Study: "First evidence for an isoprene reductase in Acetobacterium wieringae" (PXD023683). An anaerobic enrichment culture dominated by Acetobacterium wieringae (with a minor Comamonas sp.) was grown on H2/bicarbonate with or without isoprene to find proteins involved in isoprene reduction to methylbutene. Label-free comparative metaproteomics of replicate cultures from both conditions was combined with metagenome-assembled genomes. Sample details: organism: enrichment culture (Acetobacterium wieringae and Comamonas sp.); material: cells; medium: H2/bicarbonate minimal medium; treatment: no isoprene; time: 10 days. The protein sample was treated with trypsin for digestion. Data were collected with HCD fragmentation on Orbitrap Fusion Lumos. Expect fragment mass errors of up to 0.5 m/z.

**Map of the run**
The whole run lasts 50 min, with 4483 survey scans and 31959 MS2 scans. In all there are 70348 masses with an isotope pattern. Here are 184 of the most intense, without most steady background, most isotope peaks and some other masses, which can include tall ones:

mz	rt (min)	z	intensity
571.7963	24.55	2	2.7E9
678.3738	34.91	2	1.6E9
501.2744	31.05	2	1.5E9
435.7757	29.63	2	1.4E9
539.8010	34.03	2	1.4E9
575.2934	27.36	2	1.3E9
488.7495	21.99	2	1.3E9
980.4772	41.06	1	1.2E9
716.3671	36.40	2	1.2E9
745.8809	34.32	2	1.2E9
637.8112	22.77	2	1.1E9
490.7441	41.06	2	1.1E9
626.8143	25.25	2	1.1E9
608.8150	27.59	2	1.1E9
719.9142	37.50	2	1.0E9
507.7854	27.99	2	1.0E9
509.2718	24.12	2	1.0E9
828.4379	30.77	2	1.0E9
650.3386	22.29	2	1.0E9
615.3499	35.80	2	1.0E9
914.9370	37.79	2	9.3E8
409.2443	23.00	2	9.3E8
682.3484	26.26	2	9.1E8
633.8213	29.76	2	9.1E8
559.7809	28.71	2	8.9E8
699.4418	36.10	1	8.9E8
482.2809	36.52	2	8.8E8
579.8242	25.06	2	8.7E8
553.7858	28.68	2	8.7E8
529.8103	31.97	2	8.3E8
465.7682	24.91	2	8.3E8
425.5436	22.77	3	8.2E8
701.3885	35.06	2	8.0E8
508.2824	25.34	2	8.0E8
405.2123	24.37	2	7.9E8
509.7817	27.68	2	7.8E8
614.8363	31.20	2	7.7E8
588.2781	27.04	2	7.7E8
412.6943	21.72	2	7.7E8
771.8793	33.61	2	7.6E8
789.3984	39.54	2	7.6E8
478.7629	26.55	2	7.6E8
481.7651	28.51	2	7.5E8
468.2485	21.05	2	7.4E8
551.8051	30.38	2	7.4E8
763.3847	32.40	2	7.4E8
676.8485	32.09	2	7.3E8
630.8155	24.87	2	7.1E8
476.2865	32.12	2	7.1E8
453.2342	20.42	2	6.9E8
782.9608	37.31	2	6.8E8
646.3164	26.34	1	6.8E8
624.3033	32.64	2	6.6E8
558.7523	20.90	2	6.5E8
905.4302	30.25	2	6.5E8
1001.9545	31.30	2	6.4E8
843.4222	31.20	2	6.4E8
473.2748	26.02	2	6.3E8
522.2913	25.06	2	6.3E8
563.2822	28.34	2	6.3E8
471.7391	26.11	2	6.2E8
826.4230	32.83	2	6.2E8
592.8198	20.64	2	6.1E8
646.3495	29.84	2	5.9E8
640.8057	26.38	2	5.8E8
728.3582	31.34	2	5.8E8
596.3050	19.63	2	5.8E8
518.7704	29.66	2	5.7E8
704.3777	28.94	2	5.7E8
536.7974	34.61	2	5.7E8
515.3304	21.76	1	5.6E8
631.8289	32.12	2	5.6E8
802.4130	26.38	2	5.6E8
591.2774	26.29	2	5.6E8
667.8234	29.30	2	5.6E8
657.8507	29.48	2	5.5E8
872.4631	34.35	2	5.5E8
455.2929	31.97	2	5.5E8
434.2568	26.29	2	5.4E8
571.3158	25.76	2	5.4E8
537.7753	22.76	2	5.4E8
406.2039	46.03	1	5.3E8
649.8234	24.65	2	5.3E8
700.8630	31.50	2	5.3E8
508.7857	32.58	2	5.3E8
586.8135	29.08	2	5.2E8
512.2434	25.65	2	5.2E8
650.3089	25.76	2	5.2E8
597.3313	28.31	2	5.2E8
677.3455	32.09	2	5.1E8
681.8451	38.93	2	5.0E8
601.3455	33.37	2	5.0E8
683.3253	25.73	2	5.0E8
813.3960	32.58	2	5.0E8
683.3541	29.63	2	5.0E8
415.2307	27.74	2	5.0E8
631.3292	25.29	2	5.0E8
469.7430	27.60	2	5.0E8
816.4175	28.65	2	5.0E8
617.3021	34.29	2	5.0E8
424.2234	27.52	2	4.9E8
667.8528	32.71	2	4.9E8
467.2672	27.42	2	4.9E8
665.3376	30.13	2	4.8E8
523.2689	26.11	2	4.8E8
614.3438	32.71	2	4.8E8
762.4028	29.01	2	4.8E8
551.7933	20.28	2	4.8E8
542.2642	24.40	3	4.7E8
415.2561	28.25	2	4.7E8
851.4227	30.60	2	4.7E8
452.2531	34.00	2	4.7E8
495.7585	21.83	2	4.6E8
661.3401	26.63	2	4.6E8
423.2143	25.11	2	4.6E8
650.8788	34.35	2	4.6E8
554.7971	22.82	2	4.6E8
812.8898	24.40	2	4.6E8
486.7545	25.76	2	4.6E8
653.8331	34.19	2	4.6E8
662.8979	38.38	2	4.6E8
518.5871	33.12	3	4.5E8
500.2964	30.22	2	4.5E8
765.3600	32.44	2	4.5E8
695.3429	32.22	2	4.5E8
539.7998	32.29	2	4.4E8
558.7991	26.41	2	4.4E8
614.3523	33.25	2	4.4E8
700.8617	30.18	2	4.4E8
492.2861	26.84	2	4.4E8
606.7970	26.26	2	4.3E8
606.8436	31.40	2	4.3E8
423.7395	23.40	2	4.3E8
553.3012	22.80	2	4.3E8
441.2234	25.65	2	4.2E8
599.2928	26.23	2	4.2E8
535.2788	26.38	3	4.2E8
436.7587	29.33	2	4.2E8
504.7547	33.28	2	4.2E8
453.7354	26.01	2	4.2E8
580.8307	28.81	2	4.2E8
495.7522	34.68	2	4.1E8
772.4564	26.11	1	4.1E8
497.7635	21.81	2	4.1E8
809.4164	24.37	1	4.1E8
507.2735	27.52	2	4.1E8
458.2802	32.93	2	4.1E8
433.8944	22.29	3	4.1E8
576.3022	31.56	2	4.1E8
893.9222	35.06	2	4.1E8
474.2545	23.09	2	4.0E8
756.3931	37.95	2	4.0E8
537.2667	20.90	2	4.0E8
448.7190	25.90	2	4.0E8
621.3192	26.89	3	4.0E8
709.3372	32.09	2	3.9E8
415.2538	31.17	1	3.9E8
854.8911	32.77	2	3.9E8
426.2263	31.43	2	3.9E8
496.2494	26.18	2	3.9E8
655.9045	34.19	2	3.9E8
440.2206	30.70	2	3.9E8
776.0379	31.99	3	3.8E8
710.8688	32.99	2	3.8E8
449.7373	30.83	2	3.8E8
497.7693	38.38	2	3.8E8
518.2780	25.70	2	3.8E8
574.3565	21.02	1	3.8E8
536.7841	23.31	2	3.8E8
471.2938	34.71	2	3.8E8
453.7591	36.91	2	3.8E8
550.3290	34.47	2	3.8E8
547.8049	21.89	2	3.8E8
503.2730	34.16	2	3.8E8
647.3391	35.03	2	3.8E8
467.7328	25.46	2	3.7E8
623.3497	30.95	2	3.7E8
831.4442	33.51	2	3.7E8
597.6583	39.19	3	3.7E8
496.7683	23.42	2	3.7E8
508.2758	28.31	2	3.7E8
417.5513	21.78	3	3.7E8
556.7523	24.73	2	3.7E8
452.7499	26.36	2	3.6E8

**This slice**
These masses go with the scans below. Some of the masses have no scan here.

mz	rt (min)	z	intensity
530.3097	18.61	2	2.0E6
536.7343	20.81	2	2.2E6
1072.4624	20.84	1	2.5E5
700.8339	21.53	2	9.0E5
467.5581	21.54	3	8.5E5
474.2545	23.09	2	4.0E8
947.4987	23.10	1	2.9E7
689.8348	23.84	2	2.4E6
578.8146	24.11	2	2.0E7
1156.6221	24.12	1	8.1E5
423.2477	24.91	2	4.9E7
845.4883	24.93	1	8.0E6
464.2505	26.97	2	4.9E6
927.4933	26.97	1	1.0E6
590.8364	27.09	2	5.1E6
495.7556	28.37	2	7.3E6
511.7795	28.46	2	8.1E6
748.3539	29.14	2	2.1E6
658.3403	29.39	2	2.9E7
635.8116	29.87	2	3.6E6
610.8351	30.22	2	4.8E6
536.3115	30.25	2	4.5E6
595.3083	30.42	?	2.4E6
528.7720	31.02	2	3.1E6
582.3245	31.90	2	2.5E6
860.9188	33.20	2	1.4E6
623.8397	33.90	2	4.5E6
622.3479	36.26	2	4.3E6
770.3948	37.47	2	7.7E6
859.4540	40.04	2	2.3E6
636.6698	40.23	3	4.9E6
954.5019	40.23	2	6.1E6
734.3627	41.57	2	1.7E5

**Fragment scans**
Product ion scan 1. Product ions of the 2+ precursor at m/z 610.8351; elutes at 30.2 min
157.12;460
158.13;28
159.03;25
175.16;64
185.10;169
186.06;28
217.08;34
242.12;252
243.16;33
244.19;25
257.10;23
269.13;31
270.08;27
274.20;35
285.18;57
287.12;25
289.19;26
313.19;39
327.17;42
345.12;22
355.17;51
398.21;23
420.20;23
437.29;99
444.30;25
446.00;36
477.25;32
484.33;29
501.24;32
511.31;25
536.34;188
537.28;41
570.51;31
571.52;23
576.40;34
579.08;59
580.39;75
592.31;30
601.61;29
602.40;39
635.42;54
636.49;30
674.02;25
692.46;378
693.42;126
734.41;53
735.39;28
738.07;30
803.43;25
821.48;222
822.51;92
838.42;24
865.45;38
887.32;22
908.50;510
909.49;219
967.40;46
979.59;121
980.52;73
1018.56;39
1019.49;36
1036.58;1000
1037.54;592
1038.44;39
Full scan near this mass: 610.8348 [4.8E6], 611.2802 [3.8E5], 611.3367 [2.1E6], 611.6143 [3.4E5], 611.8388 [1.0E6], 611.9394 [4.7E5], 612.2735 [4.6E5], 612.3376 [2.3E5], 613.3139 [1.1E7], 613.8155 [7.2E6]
Interpreted peaks: {"157.12": "a2", "175.16": "y1", "185.10": "b2", "242.12": "b3", "274.20": "y2", "285.18": "a4", "313.19": "b4", "437.29": "y3", "511.31": "b6-H2O", "536.34": "y4", "537.28": "y4 isotope", "635.42": "y5", "636.49": "y5 isotope", "692.46": "y6", "693.42": "y6 isotope", "803.43": "y7-H2O", "821.48": "y7", "822.51": "y7 isotope", "908.50": "y8", "909.49": "y8 isotope", "979.59": "y9", "980.52": "y9 isotope", "1036.58": "y10", "1037.54": "y10 isotope"}
Interpretation: AIGASEGVVYVR
Confidence: 99%

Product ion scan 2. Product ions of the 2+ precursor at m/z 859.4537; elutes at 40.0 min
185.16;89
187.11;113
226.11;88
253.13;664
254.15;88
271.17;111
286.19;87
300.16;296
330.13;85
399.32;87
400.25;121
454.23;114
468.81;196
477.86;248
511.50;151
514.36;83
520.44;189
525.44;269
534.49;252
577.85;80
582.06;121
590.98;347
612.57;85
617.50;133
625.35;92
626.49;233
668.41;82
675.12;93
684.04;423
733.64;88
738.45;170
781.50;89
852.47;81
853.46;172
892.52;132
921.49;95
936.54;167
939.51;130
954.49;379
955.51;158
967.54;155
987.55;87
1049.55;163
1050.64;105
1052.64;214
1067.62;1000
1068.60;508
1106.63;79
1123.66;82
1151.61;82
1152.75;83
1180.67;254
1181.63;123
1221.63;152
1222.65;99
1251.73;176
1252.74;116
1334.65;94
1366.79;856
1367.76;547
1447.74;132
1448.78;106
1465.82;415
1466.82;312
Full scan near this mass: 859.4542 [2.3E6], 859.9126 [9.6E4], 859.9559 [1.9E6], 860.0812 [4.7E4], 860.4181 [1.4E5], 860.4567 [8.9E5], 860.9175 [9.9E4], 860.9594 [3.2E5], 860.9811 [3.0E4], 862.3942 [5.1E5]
Interpreted peaks: {"253.13": "y2", "400.25": "b4", "477.86": "b9 2+", "534.49": "b10 2+", "590.98": "b11 2+", "625.35": "b6", "626.49": "b12 2+", "684.04": "b13 2+", "733.64": "b14 2+", "738.45": "b7", "853.46": "b8", "936.54": "b9-H2O", "954.49": "b9", "955.51": "b9 isotope", "1049.55": "b10-H2O", "1050.64": "b10-H2O isotope", "1067.62": "b10", "1068.60": "b10 isotope", "1180.67": "b11", "1181.63": "b11 isotope", "1221.63": "y11", "1222.65": "y11 isotope", "1251.73": "b12", "1252.74": "b12 isotope", "1366.79": "b13", "1367.76": "b13 isotope", "1447.74": "b14-H2O", "1465.82": "b14", "1466.82": "b14 isotope"}
Interpretation: KSPSPQLDTILADVYA
Confidence: 99%

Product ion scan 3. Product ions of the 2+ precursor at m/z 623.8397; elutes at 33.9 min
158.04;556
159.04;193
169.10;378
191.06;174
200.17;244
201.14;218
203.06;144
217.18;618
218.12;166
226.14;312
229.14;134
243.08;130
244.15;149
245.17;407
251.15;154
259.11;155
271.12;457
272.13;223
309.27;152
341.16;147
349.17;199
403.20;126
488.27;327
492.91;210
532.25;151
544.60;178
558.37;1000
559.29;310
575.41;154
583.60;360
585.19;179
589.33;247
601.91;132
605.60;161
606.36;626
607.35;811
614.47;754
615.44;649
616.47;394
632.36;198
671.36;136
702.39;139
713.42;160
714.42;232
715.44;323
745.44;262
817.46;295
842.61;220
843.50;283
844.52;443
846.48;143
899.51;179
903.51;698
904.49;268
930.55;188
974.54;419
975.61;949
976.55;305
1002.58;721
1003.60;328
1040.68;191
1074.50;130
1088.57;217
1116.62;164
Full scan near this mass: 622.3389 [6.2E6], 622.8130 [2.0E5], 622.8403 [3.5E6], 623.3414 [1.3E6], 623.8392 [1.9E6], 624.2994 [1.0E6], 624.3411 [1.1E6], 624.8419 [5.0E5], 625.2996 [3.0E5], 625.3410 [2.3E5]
Interpreted peaks: {"200.17": "y2-H2O", "217.18": "a2", "245.17": "b2", "632.36": "y6", "745.44": "y7", "846.48": "y8", "903.51": "y9", "904.49": "y9 isotope", "930.55": "b9", "1002.58": "y10", "1003.60": "y10 isotope", "1116.62": "y11-NH3"}
Interpretation: LMVGTIEDAVAK
Confidence: 99%

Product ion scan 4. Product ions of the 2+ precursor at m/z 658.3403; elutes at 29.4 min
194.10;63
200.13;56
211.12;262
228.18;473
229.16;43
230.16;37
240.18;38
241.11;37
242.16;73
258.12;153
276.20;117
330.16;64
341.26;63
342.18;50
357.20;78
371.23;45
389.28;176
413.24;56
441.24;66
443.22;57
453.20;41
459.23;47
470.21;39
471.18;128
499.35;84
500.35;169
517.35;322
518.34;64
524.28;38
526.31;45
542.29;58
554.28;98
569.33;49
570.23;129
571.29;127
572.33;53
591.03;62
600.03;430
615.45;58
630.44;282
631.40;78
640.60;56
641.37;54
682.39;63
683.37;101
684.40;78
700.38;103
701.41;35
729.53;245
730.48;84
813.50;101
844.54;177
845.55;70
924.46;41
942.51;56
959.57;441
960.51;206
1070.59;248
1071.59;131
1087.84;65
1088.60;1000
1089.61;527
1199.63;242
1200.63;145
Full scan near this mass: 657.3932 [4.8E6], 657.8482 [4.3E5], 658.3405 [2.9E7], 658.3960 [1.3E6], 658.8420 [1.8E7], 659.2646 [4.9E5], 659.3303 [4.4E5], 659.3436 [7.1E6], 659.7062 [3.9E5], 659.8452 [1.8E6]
Interpreted peaks: {"200.13": "a2", "211.12": "b2-NH3", "228.18": "b2", "258.12": "y2-H2O", "276.20": "y2", "357.20": "b3", "371.23": "y3-H2O", "389.28": "y3", "499.35": "y4-H2O", "500.35": "y4-NH3", "517.35": "y4", "518.34": "y4 isotope", "569.33": "b5-H2O", "570.23": "b5-NH3", "600.03": "y10-H2O 2+", "630.44": "y5", "631.40": "y5 isotope", "729.53": "y6", "730.48": "y6 isotope", "844.54": "y7", "845.55": "y7 isotope", "942.51": "y8-NH3", "959.57": "y8", "960.51": "y8 isotope", "1070.59": "y9-H2O", "1088.60": "y9", "1089.61": "y9 isotope", "1199.63": "y10-NH3", "1200.63": "y10-NH3 isotope"}
Interpretation: VQEN[Deamidated]DVIQIEK
Confidence: 80%

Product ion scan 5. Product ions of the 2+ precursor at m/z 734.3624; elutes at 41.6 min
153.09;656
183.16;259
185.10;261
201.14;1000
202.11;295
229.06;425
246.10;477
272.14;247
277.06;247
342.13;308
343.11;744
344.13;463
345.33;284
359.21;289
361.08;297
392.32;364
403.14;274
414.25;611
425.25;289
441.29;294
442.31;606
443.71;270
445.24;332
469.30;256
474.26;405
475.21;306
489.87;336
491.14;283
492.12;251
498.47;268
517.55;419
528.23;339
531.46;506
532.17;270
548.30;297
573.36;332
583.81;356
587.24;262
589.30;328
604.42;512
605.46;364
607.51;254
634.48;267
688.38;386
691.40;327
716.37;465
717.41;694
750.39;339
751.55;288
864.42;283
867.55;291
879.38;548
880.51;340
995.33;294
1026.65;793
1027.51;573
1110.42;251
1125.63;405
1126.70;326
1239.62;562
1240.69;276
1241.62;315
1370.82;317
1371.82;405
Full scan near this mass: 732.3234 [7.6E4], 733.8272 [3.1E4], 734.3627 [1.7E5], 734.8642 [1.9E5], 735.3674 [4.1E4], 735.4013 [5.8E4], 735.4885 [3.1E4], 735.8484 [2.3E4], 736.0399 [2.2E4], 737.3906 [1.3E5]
Interpreted peaks: {"201.14": "a2", "229.06": "b2", "246.10": "y2", "343.11": "b3", "359.21": "y3", "425.25": "b4-NH3", "442.31": "b4", "474.26": "y4", "589.30": "b5", "750.39": "y6", "879.38": "y7", "880.51": "y7 isotope", "1026.65": "y8", "1027.51": "y8 isotope", "1125.63": "y9", "1126.70": "y9 isotope", "1239.62": "y10", "1240.69": "y10 isotope", "1370.82": "y11"}
Interpretation: PMNVFEFEDLVK
Confidence: 99%

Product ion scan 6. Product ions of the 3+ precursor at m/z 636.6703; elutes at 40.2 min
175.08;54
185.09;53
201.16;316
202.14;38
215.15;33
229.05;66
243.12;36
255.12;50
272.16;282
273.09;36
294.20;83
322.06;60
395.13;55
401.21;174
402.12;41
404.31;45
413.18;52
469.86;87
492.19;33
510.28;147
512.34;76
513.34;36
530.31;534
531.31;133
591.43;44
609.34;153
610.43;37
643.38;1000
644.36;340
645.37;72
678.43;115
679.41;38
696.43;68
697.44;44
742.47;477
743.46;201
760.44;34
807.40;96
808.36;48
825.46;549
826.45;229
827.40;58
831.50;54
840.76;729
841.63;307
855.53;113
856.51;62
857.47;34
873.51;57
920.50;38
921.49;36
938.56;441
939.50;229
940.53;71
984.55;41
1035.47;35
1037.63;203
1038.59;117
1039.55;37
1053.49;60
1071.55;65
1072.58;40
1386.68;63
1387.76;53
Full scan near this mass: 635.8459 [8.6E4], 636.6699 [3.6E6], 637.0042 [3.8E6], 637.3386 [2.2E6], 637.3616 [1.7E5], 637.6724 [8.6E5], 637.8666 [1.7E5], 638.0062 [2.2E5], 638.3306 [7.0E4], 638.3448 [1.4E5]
Interpreted peaks: {"175.08": "y1", "201.16": "a2", "229.05": "b2", "255.12": "y2-NH3", "272.16": "y2", "401.21": "y3", "402.12": "y3 isotope", "512.34": "y4-H2O", "530.31": "y4", "531.31": "y4 isotope", "643.38": "y5", "644.36": "y5 isotope", "742.47": "y6", "831.50": "y15-H2O 2+", "840.76": "y15 2+", "855.53": "y7", "856.51": "y7 isotope", "984.55": "y8", "1053.49": "b10", "1071.55": "y9", "1072.58": "y9 isotope", "1386.68": "y12", "1387.76": "y12 isotope"}
Interpretation: DIPPVTDVSELVIEEPR
Confidence: 98%

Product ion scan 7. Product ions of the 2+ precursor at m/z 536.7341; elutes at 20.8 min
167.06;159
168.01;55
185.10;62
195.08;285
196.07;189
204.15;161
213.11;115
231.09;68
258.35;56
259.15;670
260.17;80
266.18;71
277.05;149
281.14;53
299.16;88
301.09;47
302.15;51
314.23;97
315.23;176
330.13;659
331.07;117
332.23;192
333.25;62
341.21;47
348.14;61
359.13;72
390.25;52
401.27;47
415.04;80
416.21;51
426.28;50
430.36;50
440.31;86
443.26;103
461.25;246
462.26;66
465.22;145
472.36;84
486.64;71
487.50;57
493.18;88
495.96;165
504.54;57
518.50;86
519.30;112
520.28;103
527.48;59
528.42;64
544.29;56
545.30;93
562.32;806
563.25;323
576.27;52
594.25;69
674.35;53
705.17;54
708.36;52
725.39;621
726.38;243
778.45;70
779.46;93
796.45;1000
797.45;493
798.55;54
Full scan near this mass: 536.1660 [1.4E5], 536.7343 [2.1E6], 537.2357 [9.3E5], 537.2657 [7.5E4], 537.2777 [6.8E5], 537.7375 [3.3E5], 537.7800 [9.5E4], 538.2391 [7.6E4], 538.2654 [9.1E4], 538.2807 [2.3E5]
Interpreted peaks: {"204.15": "y2", "259.15": "b2-H2O", "277.05": "b2", "314.23": "y3-H2O", "315.23": "y3-NH3", "330.13": "b3-H2O", "332.23": "y3", "348.14": "b3", "443.26": "y4-H2O", "461.25": "y4", "462.26": "y4 isotope", "472.36": "y8 2+", "493.18": "b4-H2O", "544.29": "y5-H2O", "545.30": "y5-NH3", "562.32": "y5", "563.25": "y5 isotope", "594.25": "b5-H2O", "708.36": "y6-NH3", "725.39": "y6", "726.38": "y6 isotope", "778.45": "y7-H2O", "796.45": "y7", "797.45": "y7 isotope"}
Interpretation: EM[Oxidation]AYTEQGK
Confidence: 99%

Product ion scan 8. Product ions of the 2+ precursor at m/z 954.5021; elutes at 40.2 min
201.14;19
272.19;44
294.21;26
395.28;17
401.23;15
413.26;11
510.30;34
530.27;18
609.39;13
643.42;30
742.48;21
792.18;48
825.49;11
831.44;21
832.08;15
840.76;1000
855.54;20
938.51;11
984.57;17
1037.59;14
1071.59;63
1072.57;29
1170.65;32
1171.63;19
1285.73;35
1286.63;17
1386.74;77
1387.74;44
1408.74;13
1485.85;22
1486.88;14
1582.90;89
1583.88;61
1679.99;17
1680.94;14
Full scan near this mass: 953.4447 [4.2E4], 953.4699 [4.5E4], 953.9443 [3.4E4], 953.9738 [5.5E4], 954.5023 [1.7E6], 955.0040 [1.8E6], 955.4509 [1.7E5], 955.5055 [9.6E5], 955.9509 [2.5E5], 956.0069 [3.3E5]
Same neutral mass as scan 6, at another charge and at about the same time. The peaks in common include scan 6's y3, y4, y5, y6, y7, y9, y12 and y15 2+.
Interpreted peaks: {"201.14": "a2", "272.19": "y2", "401.23": "y3", "530.27": "y4", "643.42": "y5", "742.48": "y6", "792.18": "y14 2+", "831.44": "y15-H2O 2+", "840.76": "y15 2+", "855.54": "y7", "1071.59": "y9", "1072.57": "y9 isotope", "1170.65": "y10", "1171.63": "y10 isotope", "1285.73": "y11", "1286.63": "y11 isotope", "1386.74": "y12", "1387.74": "y12 isotope", "1485.85": "y13", "1486.88": "y13 isotope", "1582.90": "y14", "1583.88": "y14 isotope"}
Interpretation: DIPPVTDVSELVIEEPR
Confidence: 99%

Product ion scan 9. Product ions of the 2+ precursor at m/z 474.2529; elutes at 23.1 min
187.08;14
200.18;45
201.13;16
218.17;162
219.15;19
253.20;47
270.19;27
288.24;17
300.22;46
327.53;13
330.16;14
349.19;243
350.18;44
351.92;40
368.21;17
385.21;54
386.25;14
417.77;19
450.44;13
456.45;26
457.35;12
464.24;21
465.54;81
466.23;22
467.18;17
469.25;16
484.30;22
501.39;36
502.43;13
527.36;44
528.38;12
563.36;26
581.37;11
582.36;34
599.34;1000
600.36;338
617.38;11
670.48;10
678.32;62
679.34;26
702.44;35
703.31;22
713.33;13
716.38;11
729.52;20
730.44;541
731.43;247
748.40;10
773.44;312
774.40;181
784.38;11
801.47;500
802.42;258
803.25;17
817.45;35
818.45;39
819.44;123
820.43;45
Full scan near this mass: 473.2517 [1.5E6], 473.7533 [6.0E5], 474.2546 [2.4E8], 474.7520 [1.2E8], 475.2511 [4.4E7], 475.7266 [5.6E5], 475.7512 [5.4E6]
Interpreted peaks: {"200.18": "y2-H2O", "218.17": "y2", "253.20": "b2-NH3", "270.19": "b2", "349.19": "y3", "350.18": "y3 isotope", "385.21": "b3", "386.25": "b3 isotope", "464.24": "y4", "465.54": "prec-H2O 2+", "484.30": "b4", "563.36": "y5", "582.36": "b5-NH3", "599.34": "b5", "600.36": "b5 isotope", "678.32": "y6", "679.34": "y6 isotope", "702.44": "a6", "730.44": "b6", "731.43": "b6 isotope", "773.44": "a7", "801.47": "b7", "802.42": "b7 isotope", "817.45": "y7-NH3"}
Interpretation: IRDVDMAK
Confidence: 99%

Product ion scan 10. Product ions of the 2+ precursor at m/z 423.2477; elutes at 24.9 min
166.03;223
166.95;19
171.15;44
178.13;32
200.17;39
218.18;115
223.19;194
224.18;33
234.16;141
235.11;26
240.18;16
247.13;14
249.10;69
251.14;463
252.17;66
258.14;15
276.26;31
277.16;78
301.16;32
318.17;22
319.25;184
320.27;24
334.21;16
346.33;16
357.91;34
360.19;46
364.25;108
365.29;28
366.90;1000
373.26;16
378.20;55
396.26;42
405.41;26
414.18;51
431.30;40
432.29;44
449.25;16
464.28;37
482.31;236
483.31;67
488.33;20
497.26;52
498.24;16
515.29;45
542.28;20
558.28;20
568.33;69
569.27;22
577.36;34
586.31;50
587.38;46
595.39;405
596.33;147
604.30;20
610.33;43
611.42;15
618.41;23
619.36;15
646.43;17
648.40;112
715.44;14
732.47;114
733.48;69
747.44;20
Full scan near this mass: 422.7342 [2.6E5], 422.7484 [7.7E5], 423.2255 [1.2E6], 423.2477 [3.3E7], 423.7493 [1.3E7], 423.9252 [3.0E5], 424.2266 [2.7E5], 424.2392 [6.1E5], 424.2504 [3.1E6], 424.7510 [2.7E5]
Interpreted peaks: {"200.17": "y2-H2O", "218.18": "y2", "223.19": "a2", "234.16": "b2-NH3", "251.14": "b2", "319.25": "y3", "364.25": "b3", "365.29": "b3 isotope", "366.90": "y6 2+", "464.28": "y4-H2O", "482.31": "y4", "483.31": "y4 isotope", "577.36": "y5-H2O", "595.39": "y5", "596.33": "y5 isotope", "610.33": "b5-H2O", "611.42": "b5-H2O isotope", "732.47": "y6", "733.48": "y6 isotope"}
Interpretation: IHIYTAK
Confidence: 99%

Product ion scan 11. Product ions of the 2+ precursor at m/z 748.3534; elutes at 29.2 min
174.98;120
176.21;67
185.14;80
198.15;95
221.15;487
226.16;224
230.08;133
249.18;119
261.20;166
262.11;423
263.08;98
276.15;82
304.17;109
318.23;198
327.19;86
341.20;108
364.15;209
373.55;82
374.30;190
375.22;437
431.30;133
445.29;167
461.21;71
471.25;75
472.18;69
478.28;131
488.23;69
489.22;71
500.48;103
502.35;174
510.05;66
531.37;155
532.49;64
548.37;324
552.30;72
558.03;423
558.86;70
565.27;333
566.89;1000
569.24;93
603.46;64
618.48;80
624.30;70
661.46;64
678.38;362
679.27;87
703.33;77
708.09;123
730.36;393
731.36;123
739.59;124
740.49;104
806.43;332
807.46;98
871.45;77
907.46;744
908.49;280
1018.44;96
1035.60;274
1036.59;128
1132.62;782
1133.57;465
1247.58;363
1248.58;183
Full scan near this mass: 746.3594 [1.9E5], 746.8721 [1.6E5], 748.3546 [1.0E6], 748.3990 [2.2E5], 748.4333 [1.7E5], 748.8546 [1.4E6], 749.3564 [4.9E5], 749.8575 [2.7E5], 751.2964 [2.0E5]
Interpreted peaks: {"174.98": "y1", "221.15": "a2", "249.18": "b2", "262.11": "y2", "364.15": "b3", "478.28": "y4", "565.27": "y5", "566.89": "y10 2+", "624.30": "y11 2+", "678.38": "y6", "679.27": "y6 isotope", "739.59": "prec-H2O 2+", "806.43": "y7", "807.46": "y7 isotope", "907.46": "y8", "908.49": "y8 isotope", "1018.44": "b9 or y9-NH3", "1035.60": "y9", "1036.59": "y9 isotope", "1132.62": "y10", "1133.57": "y10 isotope", "1247.58": "y11", "1248.58": "y11 isotope"}
Interpretation: TFDPQTQLSTDSR
Confidence: 99%

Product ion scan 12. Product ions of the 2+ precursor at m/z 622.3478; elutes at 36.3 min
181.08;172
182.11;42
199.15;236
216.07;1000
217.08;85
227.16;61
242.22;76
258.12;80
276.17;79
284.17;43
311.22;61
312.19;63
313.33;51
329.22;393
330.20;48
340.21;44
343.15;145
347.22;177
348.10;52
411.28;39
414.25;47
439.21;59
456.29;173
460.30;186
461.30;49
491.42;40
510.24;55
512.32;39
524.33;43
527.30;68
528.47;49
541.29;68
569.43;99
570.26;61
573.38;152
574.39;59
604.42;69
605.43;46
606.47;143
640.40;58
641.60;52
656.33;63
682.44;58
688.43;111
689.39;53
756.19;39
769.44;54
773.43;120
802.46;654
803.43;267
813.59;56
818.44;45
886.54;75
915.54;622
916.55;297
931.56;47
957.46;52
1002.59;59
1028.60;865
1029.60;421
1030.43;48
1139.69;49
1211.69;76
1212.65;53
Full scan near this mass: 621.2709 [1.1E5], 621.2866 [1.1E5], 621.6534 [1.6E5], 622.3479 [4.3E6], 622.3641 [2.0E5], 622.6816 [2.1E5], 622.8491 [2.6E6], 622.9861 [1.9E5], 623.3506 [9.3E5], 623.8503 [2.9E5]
Interpreted peaks: {"199.15": "b2-NH3", "216.07": "b2", "258.12": "y2-H2O", "276.17": "y2", "311.22": "b3-H2O", "312.19": "b3-NH3", "329.22": "b3", "347.22": "y3", "414.25": "a4", "460.30": "y4", "461.30": "y4 isotope", "573.38": "y5", "574.39": "y5 isotope", "688.43": "y6", "689.39": "y6 isotope", "802.46": "y7", "803.43": "y7 isotope", "915.54": "y8", "916.55": "y8 isotope", "1028.60": "y9", "1029.60": "y9 isotope", "1139.69": "y10-NH3"}
Interpretation: SQLINDILAEK
Confidence: 99%

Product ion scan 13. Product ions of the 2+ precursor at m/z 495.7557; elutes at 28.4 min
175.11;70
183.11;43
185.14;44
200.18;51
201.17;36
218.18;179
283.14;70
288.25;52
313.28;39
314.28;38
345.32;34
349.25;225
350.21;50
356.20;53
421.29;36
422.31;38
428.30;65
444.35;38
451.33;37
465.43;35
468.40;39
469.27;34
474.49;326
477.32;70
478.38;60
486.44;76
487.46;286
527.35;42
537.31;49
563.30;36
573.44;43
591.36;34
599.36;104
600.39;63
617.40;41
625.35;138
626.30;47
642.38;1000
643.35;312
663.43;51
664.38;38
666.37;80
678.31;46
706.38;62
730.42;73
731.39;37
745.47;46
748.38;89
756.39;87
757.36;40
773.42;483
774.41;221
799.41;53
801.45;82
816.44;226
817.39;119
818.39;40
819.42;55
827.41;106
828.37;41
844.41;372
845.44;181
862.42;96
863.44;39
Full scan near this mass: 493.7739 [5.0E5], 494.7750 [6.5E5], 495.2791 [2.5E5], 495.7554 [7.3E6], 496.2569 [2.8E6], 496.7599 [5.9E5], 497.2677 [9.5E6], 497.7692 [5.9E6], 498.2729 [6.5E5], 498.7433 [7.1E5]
Relative to scan 9, the neutral mass is about 43.01 Da heavier. Recurring here: that scan's y2, y3, y5 and y6. Shifted by that mass: that scan's b2 to 313.28, b3 to 428.30, b4 to 527.35, b5 to 642.38, b6 to 773.42.
Interpreted peaks: {"200.18": "y2-H2O", "218.18": "y2", "313.28": "b2", "349.25": "y3", "350.21": "y3 isotope", "428.30": "b3", "527.35": "b4", "563.30": "y5", "625.35": "b5-NH3", "626.30": "b5-NH3 isotope", "642.38": "b5", "643.35": "b5 isotope", "678.31": "y6", "756.39": "b6-NH3", "757.36": "b6-NH3 isotope", "773.42": "b6", "774.41": "b6 isotope", "816.44": "y7-H2O or a7", "827.41": "b7-NH3", "828.37": "b7-NH3 isotope", "844.41": "b7", "845.44": "b7 isotope"}
Interpretation: [Carbamyl]-IRDVDMAK
Confidence: 85%

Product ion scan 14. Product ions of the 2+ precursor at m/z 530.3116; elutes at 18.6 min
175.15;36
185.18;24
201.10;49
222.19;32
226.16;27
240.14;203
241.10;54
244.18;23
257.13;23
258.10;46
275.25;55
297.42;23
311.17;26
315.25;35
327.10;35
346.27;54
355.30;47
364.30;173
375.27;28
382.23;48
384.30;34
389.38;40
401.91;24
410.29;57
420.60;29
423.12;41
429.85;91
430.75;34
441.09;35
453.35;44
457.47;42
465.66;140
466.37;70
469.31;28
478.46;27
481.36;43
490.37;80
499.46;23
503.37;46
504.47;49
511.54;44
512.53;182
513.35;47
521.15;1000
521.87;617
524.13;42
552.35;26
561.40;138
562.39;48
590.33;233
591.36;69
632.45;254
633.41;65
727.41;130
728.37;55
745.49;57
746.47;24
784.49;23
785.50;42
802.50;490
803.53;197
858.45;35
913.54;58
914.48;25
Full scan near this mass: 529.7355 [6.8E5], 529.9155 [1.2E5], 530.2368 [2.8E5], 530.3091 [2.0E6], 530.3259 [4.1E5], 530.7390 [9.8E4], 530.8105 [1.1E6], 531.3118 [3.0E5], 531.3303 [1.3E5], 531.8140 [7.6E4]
Interpreted peaks: {"240.14": "b2-H2O", "258.10": "b2", "275.25": "y2", "315.25": "b3", "364.30": "y7-H2O 2+", "389.38": "y3", "410.29": "b4-H2O", "465.66": "y9 2+", "481.36": "b5-H2O", "490.37": "y4", "499.46": "b5", "521.15": "prec-H2O 2+", "552.35": "b6-H2O", "561.40": "y5", "562.39": "y5 isotope", "632.45": "y6", "633.41": "y6 isotope", "727.41": "y7-H2O", "745.49": "y7", "746.47": "y7 isotope", "784.49": "y8-H2O", "802.50": "y8", "803.53": "y8 isotope"}
Interpretation: EKGLAATNKK
Confidence: 99%

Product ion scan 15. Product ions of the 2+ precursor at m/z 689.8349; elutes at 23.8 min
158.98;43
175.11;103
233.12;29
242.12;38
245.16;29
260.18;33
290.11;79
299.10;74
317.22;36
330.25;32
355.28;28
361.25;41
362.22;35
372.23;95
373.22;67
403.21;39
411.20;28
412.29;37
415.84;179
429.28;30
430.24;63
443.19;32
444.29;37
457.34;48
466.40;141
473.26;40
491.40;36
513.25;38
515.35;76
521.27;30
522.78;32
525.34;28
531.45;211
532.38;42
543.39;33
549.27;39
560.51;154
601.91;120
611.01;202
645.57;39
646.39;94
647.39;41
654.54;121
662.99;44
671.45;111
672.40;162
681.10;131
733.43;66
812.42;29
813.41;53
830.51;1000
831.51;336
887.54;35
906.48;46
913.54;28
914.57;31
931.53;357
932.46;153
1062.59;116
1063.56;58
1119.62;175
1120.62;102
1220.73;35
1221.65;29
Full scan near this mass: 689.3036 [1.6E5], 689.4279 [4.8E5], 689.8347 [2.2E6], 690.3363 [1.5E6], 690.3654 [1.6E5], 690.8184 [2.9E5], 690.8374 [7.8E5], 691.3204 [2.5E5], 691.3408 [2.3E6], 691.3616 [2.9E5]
Interpreted peaks: {"175.11": "y1", "242.12": "b3-H2O", "260.18": "b3", "290.11": "y2", "299.10": "b4-H2O", "317.22": "b4", "403.21": "y3", "415.84": "y7 2+", "430.24": "b5-H2O", "466.40": "y8 2+", "521.27": "a6", "531.45": "y4", "532.38": "y4 isotope", "549.27": "b6", "560.51": "y10 2+", "601.91": "y11-H2O 2+", "611.01": "y11 2+", "646.39": "y5 or b7", "654.54": "y12 2+", "681.10": "prec-H2O 2+", "812.42": "y7-H2O", "813.41": "y7-NH3", "830.51": "y7", "831.51": "y7 isotope", "913.54": "y8-H2O", "914.57": "y8-NH3", "931.53": "y8", "932.46": "y8 isotope", "1062.59": "y9", "1063.56": "y9 isotope", "1119.62": "y10", "1120.62": "y10 isotope", "1220.73": "y11", "1221.65": "y11 isotope"}
Interpretation: ASTGMTPSDKIDR
Confidence: 99%

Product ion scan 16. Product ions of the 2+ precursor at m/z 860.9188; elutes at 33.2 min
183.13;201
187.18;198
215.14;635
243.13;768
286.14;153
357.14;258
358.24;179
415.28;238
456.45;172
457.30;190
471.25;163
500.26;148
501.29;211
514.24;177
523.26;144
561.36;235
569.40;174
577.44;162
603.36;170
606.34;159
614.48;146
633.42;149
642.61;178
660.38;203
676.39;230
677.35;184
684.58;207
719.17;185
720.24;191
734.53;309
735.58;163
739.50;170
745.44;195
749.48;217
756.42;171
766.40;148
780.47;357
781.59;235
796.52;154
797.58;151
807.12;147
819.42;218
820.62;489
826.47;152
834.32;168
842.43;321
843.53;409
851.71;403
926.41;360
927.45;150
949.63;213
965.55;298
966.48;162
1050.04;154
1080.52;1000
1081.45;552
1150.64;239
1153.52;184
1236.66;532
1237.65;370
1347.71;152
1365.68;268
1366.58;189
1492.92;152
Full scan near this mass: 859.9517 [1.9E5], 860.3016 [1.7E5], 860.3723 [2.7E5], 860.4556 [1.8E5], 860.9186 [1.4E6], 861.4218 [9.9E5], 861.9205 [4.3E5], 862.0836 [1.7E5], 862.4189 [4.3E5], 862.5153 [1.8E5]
Interpreted peaks: {"215.14": "a2", "243.13": "b2", "457.30": "a4", "514.24": "a5", "561.36": "y5", "676.39": "y6", "756.42": "b7", "796.52": "y15 2+ or b8-NH3", "851.71": "prec-H2O 2+", "965.55": "y9", "966.48": "y9 isotope", "1080.52": "y10", "1081.45": "y10 isotope", "1236.66": "y12", "1237.65": "y12 isotope", "1365.68": "y13", "1366.58": "y13 isotope"}
Interpretation: EIIEGVN[Deamidated]GTMDTVVDK
Confidence: 95%

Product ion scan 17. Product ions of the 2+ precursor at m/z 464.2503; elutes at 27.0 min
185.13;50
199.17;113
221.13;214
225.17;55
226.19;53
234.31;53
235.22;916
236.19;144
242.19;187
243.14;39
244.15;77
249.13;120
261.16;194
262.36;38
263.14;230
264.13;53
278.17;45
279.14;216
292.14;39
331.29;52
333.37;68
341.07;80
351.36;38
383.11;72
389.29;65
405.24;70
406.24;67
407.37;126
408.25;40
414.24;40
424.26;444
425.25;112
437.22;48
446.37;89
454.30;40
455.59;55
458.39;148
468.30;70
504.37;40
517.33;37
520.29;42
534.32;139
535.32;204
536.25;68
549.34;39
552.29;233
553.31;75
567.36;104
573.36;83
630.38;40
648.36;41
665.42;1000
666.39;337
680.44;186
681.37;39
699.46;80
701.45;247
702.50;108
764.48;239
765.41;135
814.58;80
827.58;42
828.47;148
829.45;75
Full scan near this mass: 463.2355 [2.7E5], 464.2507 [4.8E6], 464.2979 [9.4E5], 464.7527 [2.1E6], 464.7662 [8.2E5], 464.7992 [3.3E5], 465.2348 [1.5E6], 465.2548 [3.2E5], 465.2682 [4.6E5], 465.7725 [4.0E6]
Interpreted peaks: {"235.22": "a2", "244.15": "y2-NH3", "261.16": "y2", "263.14": "b2", "424.26": "y3", "425.25": "y3 isotope", "504.37": "b4", "534.32": "y4-H2O", "535.32": "y4-NH3", "536.25": "y4-NH3 isotope", "552.29": "y4", "553.31": "y4 isotope", "648.36": "y5-NH3", "665.42": "y5", "666.39": "y5 isotope", "764.48": "y6", "765.41": "y6 isotope"}
Interpretation: YVIQYNK
Confidence: 85%

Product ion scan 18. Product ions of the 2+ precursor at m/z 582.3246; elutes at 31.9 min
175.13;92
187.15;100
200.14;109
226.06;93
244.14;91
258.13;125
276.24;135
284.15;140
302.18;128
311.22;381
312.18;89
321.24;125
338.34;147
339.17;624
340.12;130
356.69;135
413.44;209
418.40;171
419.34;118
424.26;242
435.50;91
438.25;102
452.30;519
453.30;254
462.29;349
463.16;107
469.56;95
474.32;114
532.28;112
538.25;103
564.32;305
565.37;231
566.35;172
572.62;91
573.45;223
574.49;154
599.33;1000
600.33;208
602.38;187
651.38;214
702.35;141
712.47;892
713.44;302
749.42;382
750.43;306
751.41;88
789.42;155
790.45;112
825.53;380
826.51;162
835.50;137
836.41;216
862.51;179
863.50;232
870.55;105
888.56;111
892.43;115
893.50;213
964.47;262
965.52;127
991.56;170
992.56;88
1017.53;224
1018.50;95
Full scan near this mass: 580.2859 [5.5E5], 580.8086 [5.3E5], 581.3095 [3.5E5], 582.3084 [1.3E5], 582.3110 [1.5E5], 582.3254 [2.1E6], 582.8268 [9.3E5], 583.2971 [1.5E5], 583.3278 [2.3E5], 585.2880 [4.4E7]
Interpreted peaks: {"226.06": "b2", "258.13": "y2-H2O", "276.24": "y2", "311.22": "a3", "321.24": "b3-H2O", "339.17": "b3", "356.69": "y6 2+", "413.44": "y7 2+", "424.26": "a4", "452.30": "b4", "462.29": "y4", "463.16": "y4 isotope", "573.45": "prec-H2O 2+", "599.33": "y5", "600.33": "y5 isotope", "702.35": "b6", "712.47": "y6", "713.44": "y6 isotope", "789.42": "b7", "825.53": "y7", "826.51": "y7 isotope", "870.55": "b8-H2O", "888.56": "b8", "1017.53": "b9", "1018.50": "b9 isotope"}
Interpretation: [Gln->pyro-Glu]-QNIIIHSVEK
Confidence: 99%

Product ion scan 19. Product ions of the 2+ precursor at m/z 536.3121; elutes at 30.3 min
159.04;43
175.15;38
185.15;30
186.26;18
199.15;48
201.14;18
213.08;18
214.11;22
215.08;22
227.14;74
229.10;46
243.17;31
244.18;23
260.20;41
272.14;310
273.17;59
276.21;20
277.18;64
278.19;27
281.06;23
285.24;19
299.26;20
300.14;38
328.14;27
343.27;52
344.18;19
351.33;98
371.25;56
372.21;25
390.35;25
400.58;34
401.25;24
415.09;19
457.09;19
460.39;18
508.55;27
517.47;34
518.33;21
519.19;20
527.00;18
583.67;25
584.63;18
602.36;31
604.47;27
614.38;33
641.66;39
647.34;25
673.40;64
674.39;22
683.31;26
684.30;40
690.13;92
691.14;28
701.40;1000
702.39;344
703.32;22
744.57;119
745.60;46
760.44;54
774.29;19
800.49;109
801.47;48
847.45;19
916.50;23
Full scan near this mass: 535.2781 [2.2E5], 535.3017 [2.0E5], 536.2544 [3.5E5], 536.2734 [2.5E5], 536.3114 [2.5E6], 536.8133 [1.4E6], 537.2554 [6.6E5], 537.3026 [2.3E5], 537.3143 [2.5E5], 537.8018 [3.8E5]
Interpreted peaks: {"159.04": "b2", "175.15": "y1", "272.14": "b3", "276.21": "y2", "343.27": "a4", "351.33": "y6 2+", "517.47": "y4", "604.47": "y5", "701.40": "y6", "702.39": "y6 isotope", "800.49": "y7", "801.47": "y7 isotope"}
Interpretation: TGLVPSQITR
Confidence: 99%

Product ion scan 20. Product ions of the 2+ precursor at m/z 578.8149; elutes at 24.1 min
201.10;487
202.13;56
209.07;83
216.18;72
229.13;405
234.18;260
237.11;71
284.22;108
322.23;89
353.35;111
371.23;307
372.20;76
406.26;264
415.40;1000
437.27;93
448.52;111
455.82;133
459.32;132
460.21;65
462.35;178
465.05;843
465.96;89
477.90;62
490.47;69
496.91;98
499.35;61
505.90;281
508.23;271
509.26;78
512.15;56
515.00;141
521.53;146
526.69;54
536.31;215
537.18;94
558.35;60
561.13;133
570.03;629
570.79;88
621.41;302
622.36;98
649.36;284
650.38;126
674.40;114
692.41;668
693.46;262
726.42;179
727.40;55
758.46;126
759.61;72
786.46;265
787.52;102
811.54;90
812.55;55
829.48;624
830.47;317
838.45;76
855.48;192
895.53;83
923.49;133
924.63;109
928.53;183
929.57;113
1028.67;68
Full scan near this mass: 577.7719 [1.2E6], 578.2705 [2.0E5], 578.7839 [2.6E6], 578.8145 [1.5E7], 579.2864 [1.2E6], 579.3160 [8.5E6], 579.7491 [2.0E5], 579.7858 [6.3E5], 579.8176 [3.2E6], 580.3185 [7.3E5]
Interpreted peaks: {"201.10": "a2", "216.18": "y2-H2O", "229.13": "b2", "234.18": "y2", "371.23": "y3", "372.20": "y3 isotope", "415.40": "y7 2+", "437.27": "a4", "465.05": "y8 2+", "505.90": "b9 2+", "508.23": "y4", "509.26": "y4 isotope", "521.53": "y9 2+", "536.31": "b5", "537.18": "b5 isotope", "570.03": "prec-H2O 2+", "621.41": "y5", "622.36": "y5 isotope", "649.36": "b6", "650.38": "b6 isotope", "674.40": "y6-H2O", "692.41": "y6", "693.46": "y6 isotope", "758.46": "a7", "786.46": "b7", "787.52": "b7 isotope", "829.48": "y7", "830.47": "y7 isotope", "895.53": "a8", "923.49": "b8", "928.53": "y8", "929.57": "y8 isotope"}
Interpretation: DIVHALHHSK
Confidence: 99%

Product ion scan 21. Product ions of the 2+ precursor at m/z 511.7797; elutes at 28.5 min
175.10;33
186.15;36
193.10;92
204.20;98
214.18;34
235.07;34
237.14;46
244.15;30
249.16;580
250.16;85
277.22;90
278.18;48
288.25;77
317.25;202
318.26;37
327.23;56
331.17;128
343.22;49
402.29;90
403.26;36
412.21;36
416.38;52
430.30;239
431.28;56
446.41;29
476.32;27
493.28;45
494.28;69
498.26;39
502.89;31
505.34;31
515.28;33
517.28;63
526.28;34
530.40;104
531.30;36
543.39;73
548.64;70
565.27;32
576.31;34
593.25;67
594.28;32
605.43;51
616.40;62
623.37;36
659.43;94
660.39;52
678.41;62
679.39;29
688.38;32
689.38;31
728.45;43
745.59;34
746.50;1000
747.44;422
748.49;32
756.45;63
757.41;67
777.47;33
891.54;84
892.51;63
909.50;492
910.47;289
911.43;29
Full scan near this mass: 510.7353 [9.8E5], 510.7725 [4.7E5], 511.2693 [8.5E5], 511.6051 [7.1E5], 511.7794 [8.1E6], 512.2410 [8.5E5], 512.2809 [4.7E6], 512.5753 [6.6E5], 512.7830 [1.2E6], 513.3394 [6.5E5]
Interpreted peaks: {"186.15": "y2-H2O", "204.20": "y2", "249.16": "a2", "277.22": "b2", "317.25": "y3", "416.38": "y4", "493.28": "b4", "530.40": "y5", "531.30": "y5 isotope", "659.43": "y6", "660.39": "y6 isotope", "678.41": "a6", "688.38": "b6-H2O", "728.45": "y7-H2O", "746.50": "y7", "747.44": "y7 isotope", "891.54": "y8-H2O", "909.50": "y8", "910.47": "y8 isotope"}
Interpretation: IYSENVLGK
Confidence: 99%

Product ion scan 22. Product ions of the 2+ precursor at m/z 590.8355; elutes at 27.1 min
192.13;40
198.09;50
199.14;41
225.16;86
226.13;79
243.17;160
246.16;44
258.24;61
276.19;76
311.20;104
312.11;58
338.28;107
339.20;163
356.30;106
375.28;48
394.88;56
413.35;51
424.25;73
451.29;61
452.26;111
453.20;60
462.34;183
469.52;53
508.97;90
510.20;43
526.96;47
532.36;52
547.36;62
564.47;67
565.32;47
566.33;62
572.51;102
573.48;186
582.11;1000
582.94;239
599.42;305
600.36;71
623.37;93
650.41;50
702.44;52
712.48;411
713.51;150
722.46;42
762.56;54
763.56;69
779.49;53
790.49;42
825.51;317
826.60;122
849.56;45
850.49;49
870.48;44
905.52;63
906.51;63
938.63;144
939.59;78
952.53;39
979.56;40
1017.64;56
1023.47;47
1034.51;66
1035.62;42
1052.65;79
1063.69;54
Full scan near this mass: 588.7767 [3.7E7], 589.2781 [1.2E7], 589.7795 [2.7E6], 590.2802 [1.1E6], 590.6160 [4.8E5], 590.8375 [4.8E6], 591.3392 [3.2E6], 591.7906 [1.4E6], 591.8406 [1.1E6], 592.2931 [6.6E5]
Compared with scan 18, this peptide measures about 17.02 Da heavier. The peaks in common include scan 18's y2, y4, y5, y6, y7 and y7 2+. Shifted by that mass: scan 18's b2 to 243.17, b3 to 356.30, b8 to 905.52.
Interpreted peaks: {"225.16": "b2-H2O", "243.17": "b2", "258.24": "y2-H2O", "276.19": "y2", "338.28": "b3-H2O", "339.20": "b3-NH3", "356.30": "b3", "375.28": "y3", "413.35": "y7 2+", "451.29": "b4-H2O", "452.26": "b4-NH3", "462.34": "y4", "508.97": "b9-H2O 2+", "526.96": "y9 2+", "564.47": "b5-H2O", "582.11": "prec-H2O 2+", "599.42": "y5", "600.36": "y5 isotope", "702.44": "b6-NH3", "712.48": "y6", "713.51": "y6 isotope", "825.51": "y7", "826.60": "y7 isotope", "905.52": "b8", "938.63": "y8", "939.59": "y8 isotope", "1017.64": "b9-NH3", "1052.65": "y9"}
Interpretation: QNIIIHSVEK
Confidence: 99%

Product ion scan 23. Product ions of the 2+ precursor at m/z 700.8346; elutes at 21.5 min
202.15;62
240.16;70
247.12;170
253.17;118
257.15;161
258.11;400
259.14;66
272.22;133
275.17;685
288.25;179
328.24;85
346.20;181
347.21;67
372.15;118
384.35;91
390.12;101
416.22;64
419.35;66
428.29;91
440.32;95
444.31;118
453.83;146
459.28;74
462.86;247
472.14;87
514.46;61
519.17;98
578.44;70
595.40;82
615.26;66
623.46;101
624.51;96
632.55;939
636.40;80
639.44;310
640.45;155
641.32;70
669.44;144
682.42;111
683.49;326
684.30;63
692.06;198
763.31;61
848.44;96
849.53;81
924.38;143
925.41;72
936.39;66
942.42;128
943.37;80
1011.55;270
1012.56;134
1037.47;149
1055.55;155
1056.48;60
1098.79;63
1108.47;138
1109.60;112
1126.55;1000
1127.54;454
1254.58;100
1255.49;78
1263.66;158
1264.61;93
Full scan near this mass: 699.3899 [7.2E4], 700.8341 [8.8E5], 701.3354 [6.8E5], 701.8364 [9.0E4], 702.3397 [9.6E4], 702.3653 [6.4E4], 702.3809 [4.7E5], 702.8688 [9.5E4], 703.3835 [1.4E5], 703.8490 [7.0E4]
Interpreted peaks: {"247.12": "a2", "257.15": "b2-H2O or y2-H2O", "258.11": "y2-NH3 or b2-NH3", "275.17": "y2 or b2", "328.24": "y3-H2O", "346.20": "y3", "372.15": "b3-H2O", "390.12": "b3", "428.29": "b7 2+", "459.28": "y4", "615.26": "y6-H2O", "623.46": "y11-H2O 2+", "632.55": "y11 2+", "636.40": "b5-H2O", "692.06": "prec-H2O 2+", "848.44": "y8", "924.38": "b8-H2O", "942.42": "b8", "943.37": "b8 isotope", "1011.55": "y9", "1012.56": "y9 isotope", "1037.47": "b9-H2O", "1055.55": "b9", "1056.48": "b9 isotope", "1108.47": "b10-H2O or y10-H2O", "1126.55": "y10", "1127.54": "y10 isotope", "1254.58": "b11", "1255.49": "b11 isotope", "1263.66": "y11", "1264.61": "y11 isotope"}
Interpretation: HHDYTNSSLAQK
Confidence: 99%

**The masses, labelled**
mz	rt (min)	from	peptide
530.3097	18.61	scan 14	EKGLAATNKK
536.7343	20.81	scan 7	EM[Oxidation]AYTEQGK
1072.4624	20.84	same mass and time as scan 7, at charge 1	EM[Oxidation]AYTEQGK
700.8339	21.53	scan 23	HHDYTNSSLAQK
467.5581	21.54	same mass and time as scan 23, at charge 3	HHDYTNSSLAQK
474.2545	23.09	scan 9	IRDVDMAK
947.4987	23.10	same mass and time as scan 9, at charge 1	IRDVDMAK
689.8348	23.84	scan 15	ASTGMTPSDKIDR
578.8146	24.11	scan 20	DIVHALHHSK
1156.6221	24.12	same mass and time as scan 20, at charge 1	DIVHALHHSK
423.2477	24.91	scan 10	IHIYTAK
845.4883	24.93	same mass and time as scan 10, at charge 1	IHIYTAK
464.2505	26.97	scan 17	YVIQYNK
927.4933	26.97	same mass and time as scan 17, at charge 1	YVIQYNK
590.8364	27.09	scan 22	QNIIIHSVEK
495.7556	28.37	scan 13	[Carbamyl]-IRDVDMAK
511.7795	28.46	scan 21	IYSENVLGK
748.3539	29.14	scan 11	TFDPQTQLSTDSR
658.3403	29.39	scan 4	VQEN[Deamidated]DVIQIEK (uncertain)
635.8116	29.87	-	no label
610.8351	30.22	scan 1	AIGASEGVVYVR
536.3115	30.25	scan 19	TGLVPSQITR
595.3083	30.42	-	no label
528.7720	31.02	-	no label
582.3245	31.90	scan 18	[Gln->pyro-Glu]-QNIIIHSVEK
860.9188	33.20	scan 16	EIIEGVN[Deamidated]GTMDTVVDK
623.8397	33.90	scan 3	LMVGTIEDAVAK
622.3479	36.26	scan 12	SQLINDILAEK
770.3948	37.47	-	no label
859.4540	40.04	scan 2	KSPSPQLDTILADVYA
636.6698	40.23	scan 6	DIPPVTDVSELVIEEPR
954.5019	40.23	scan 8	DIPPVTDVSELVIEEPR
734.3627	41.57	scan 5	PMNVFEFEDLVK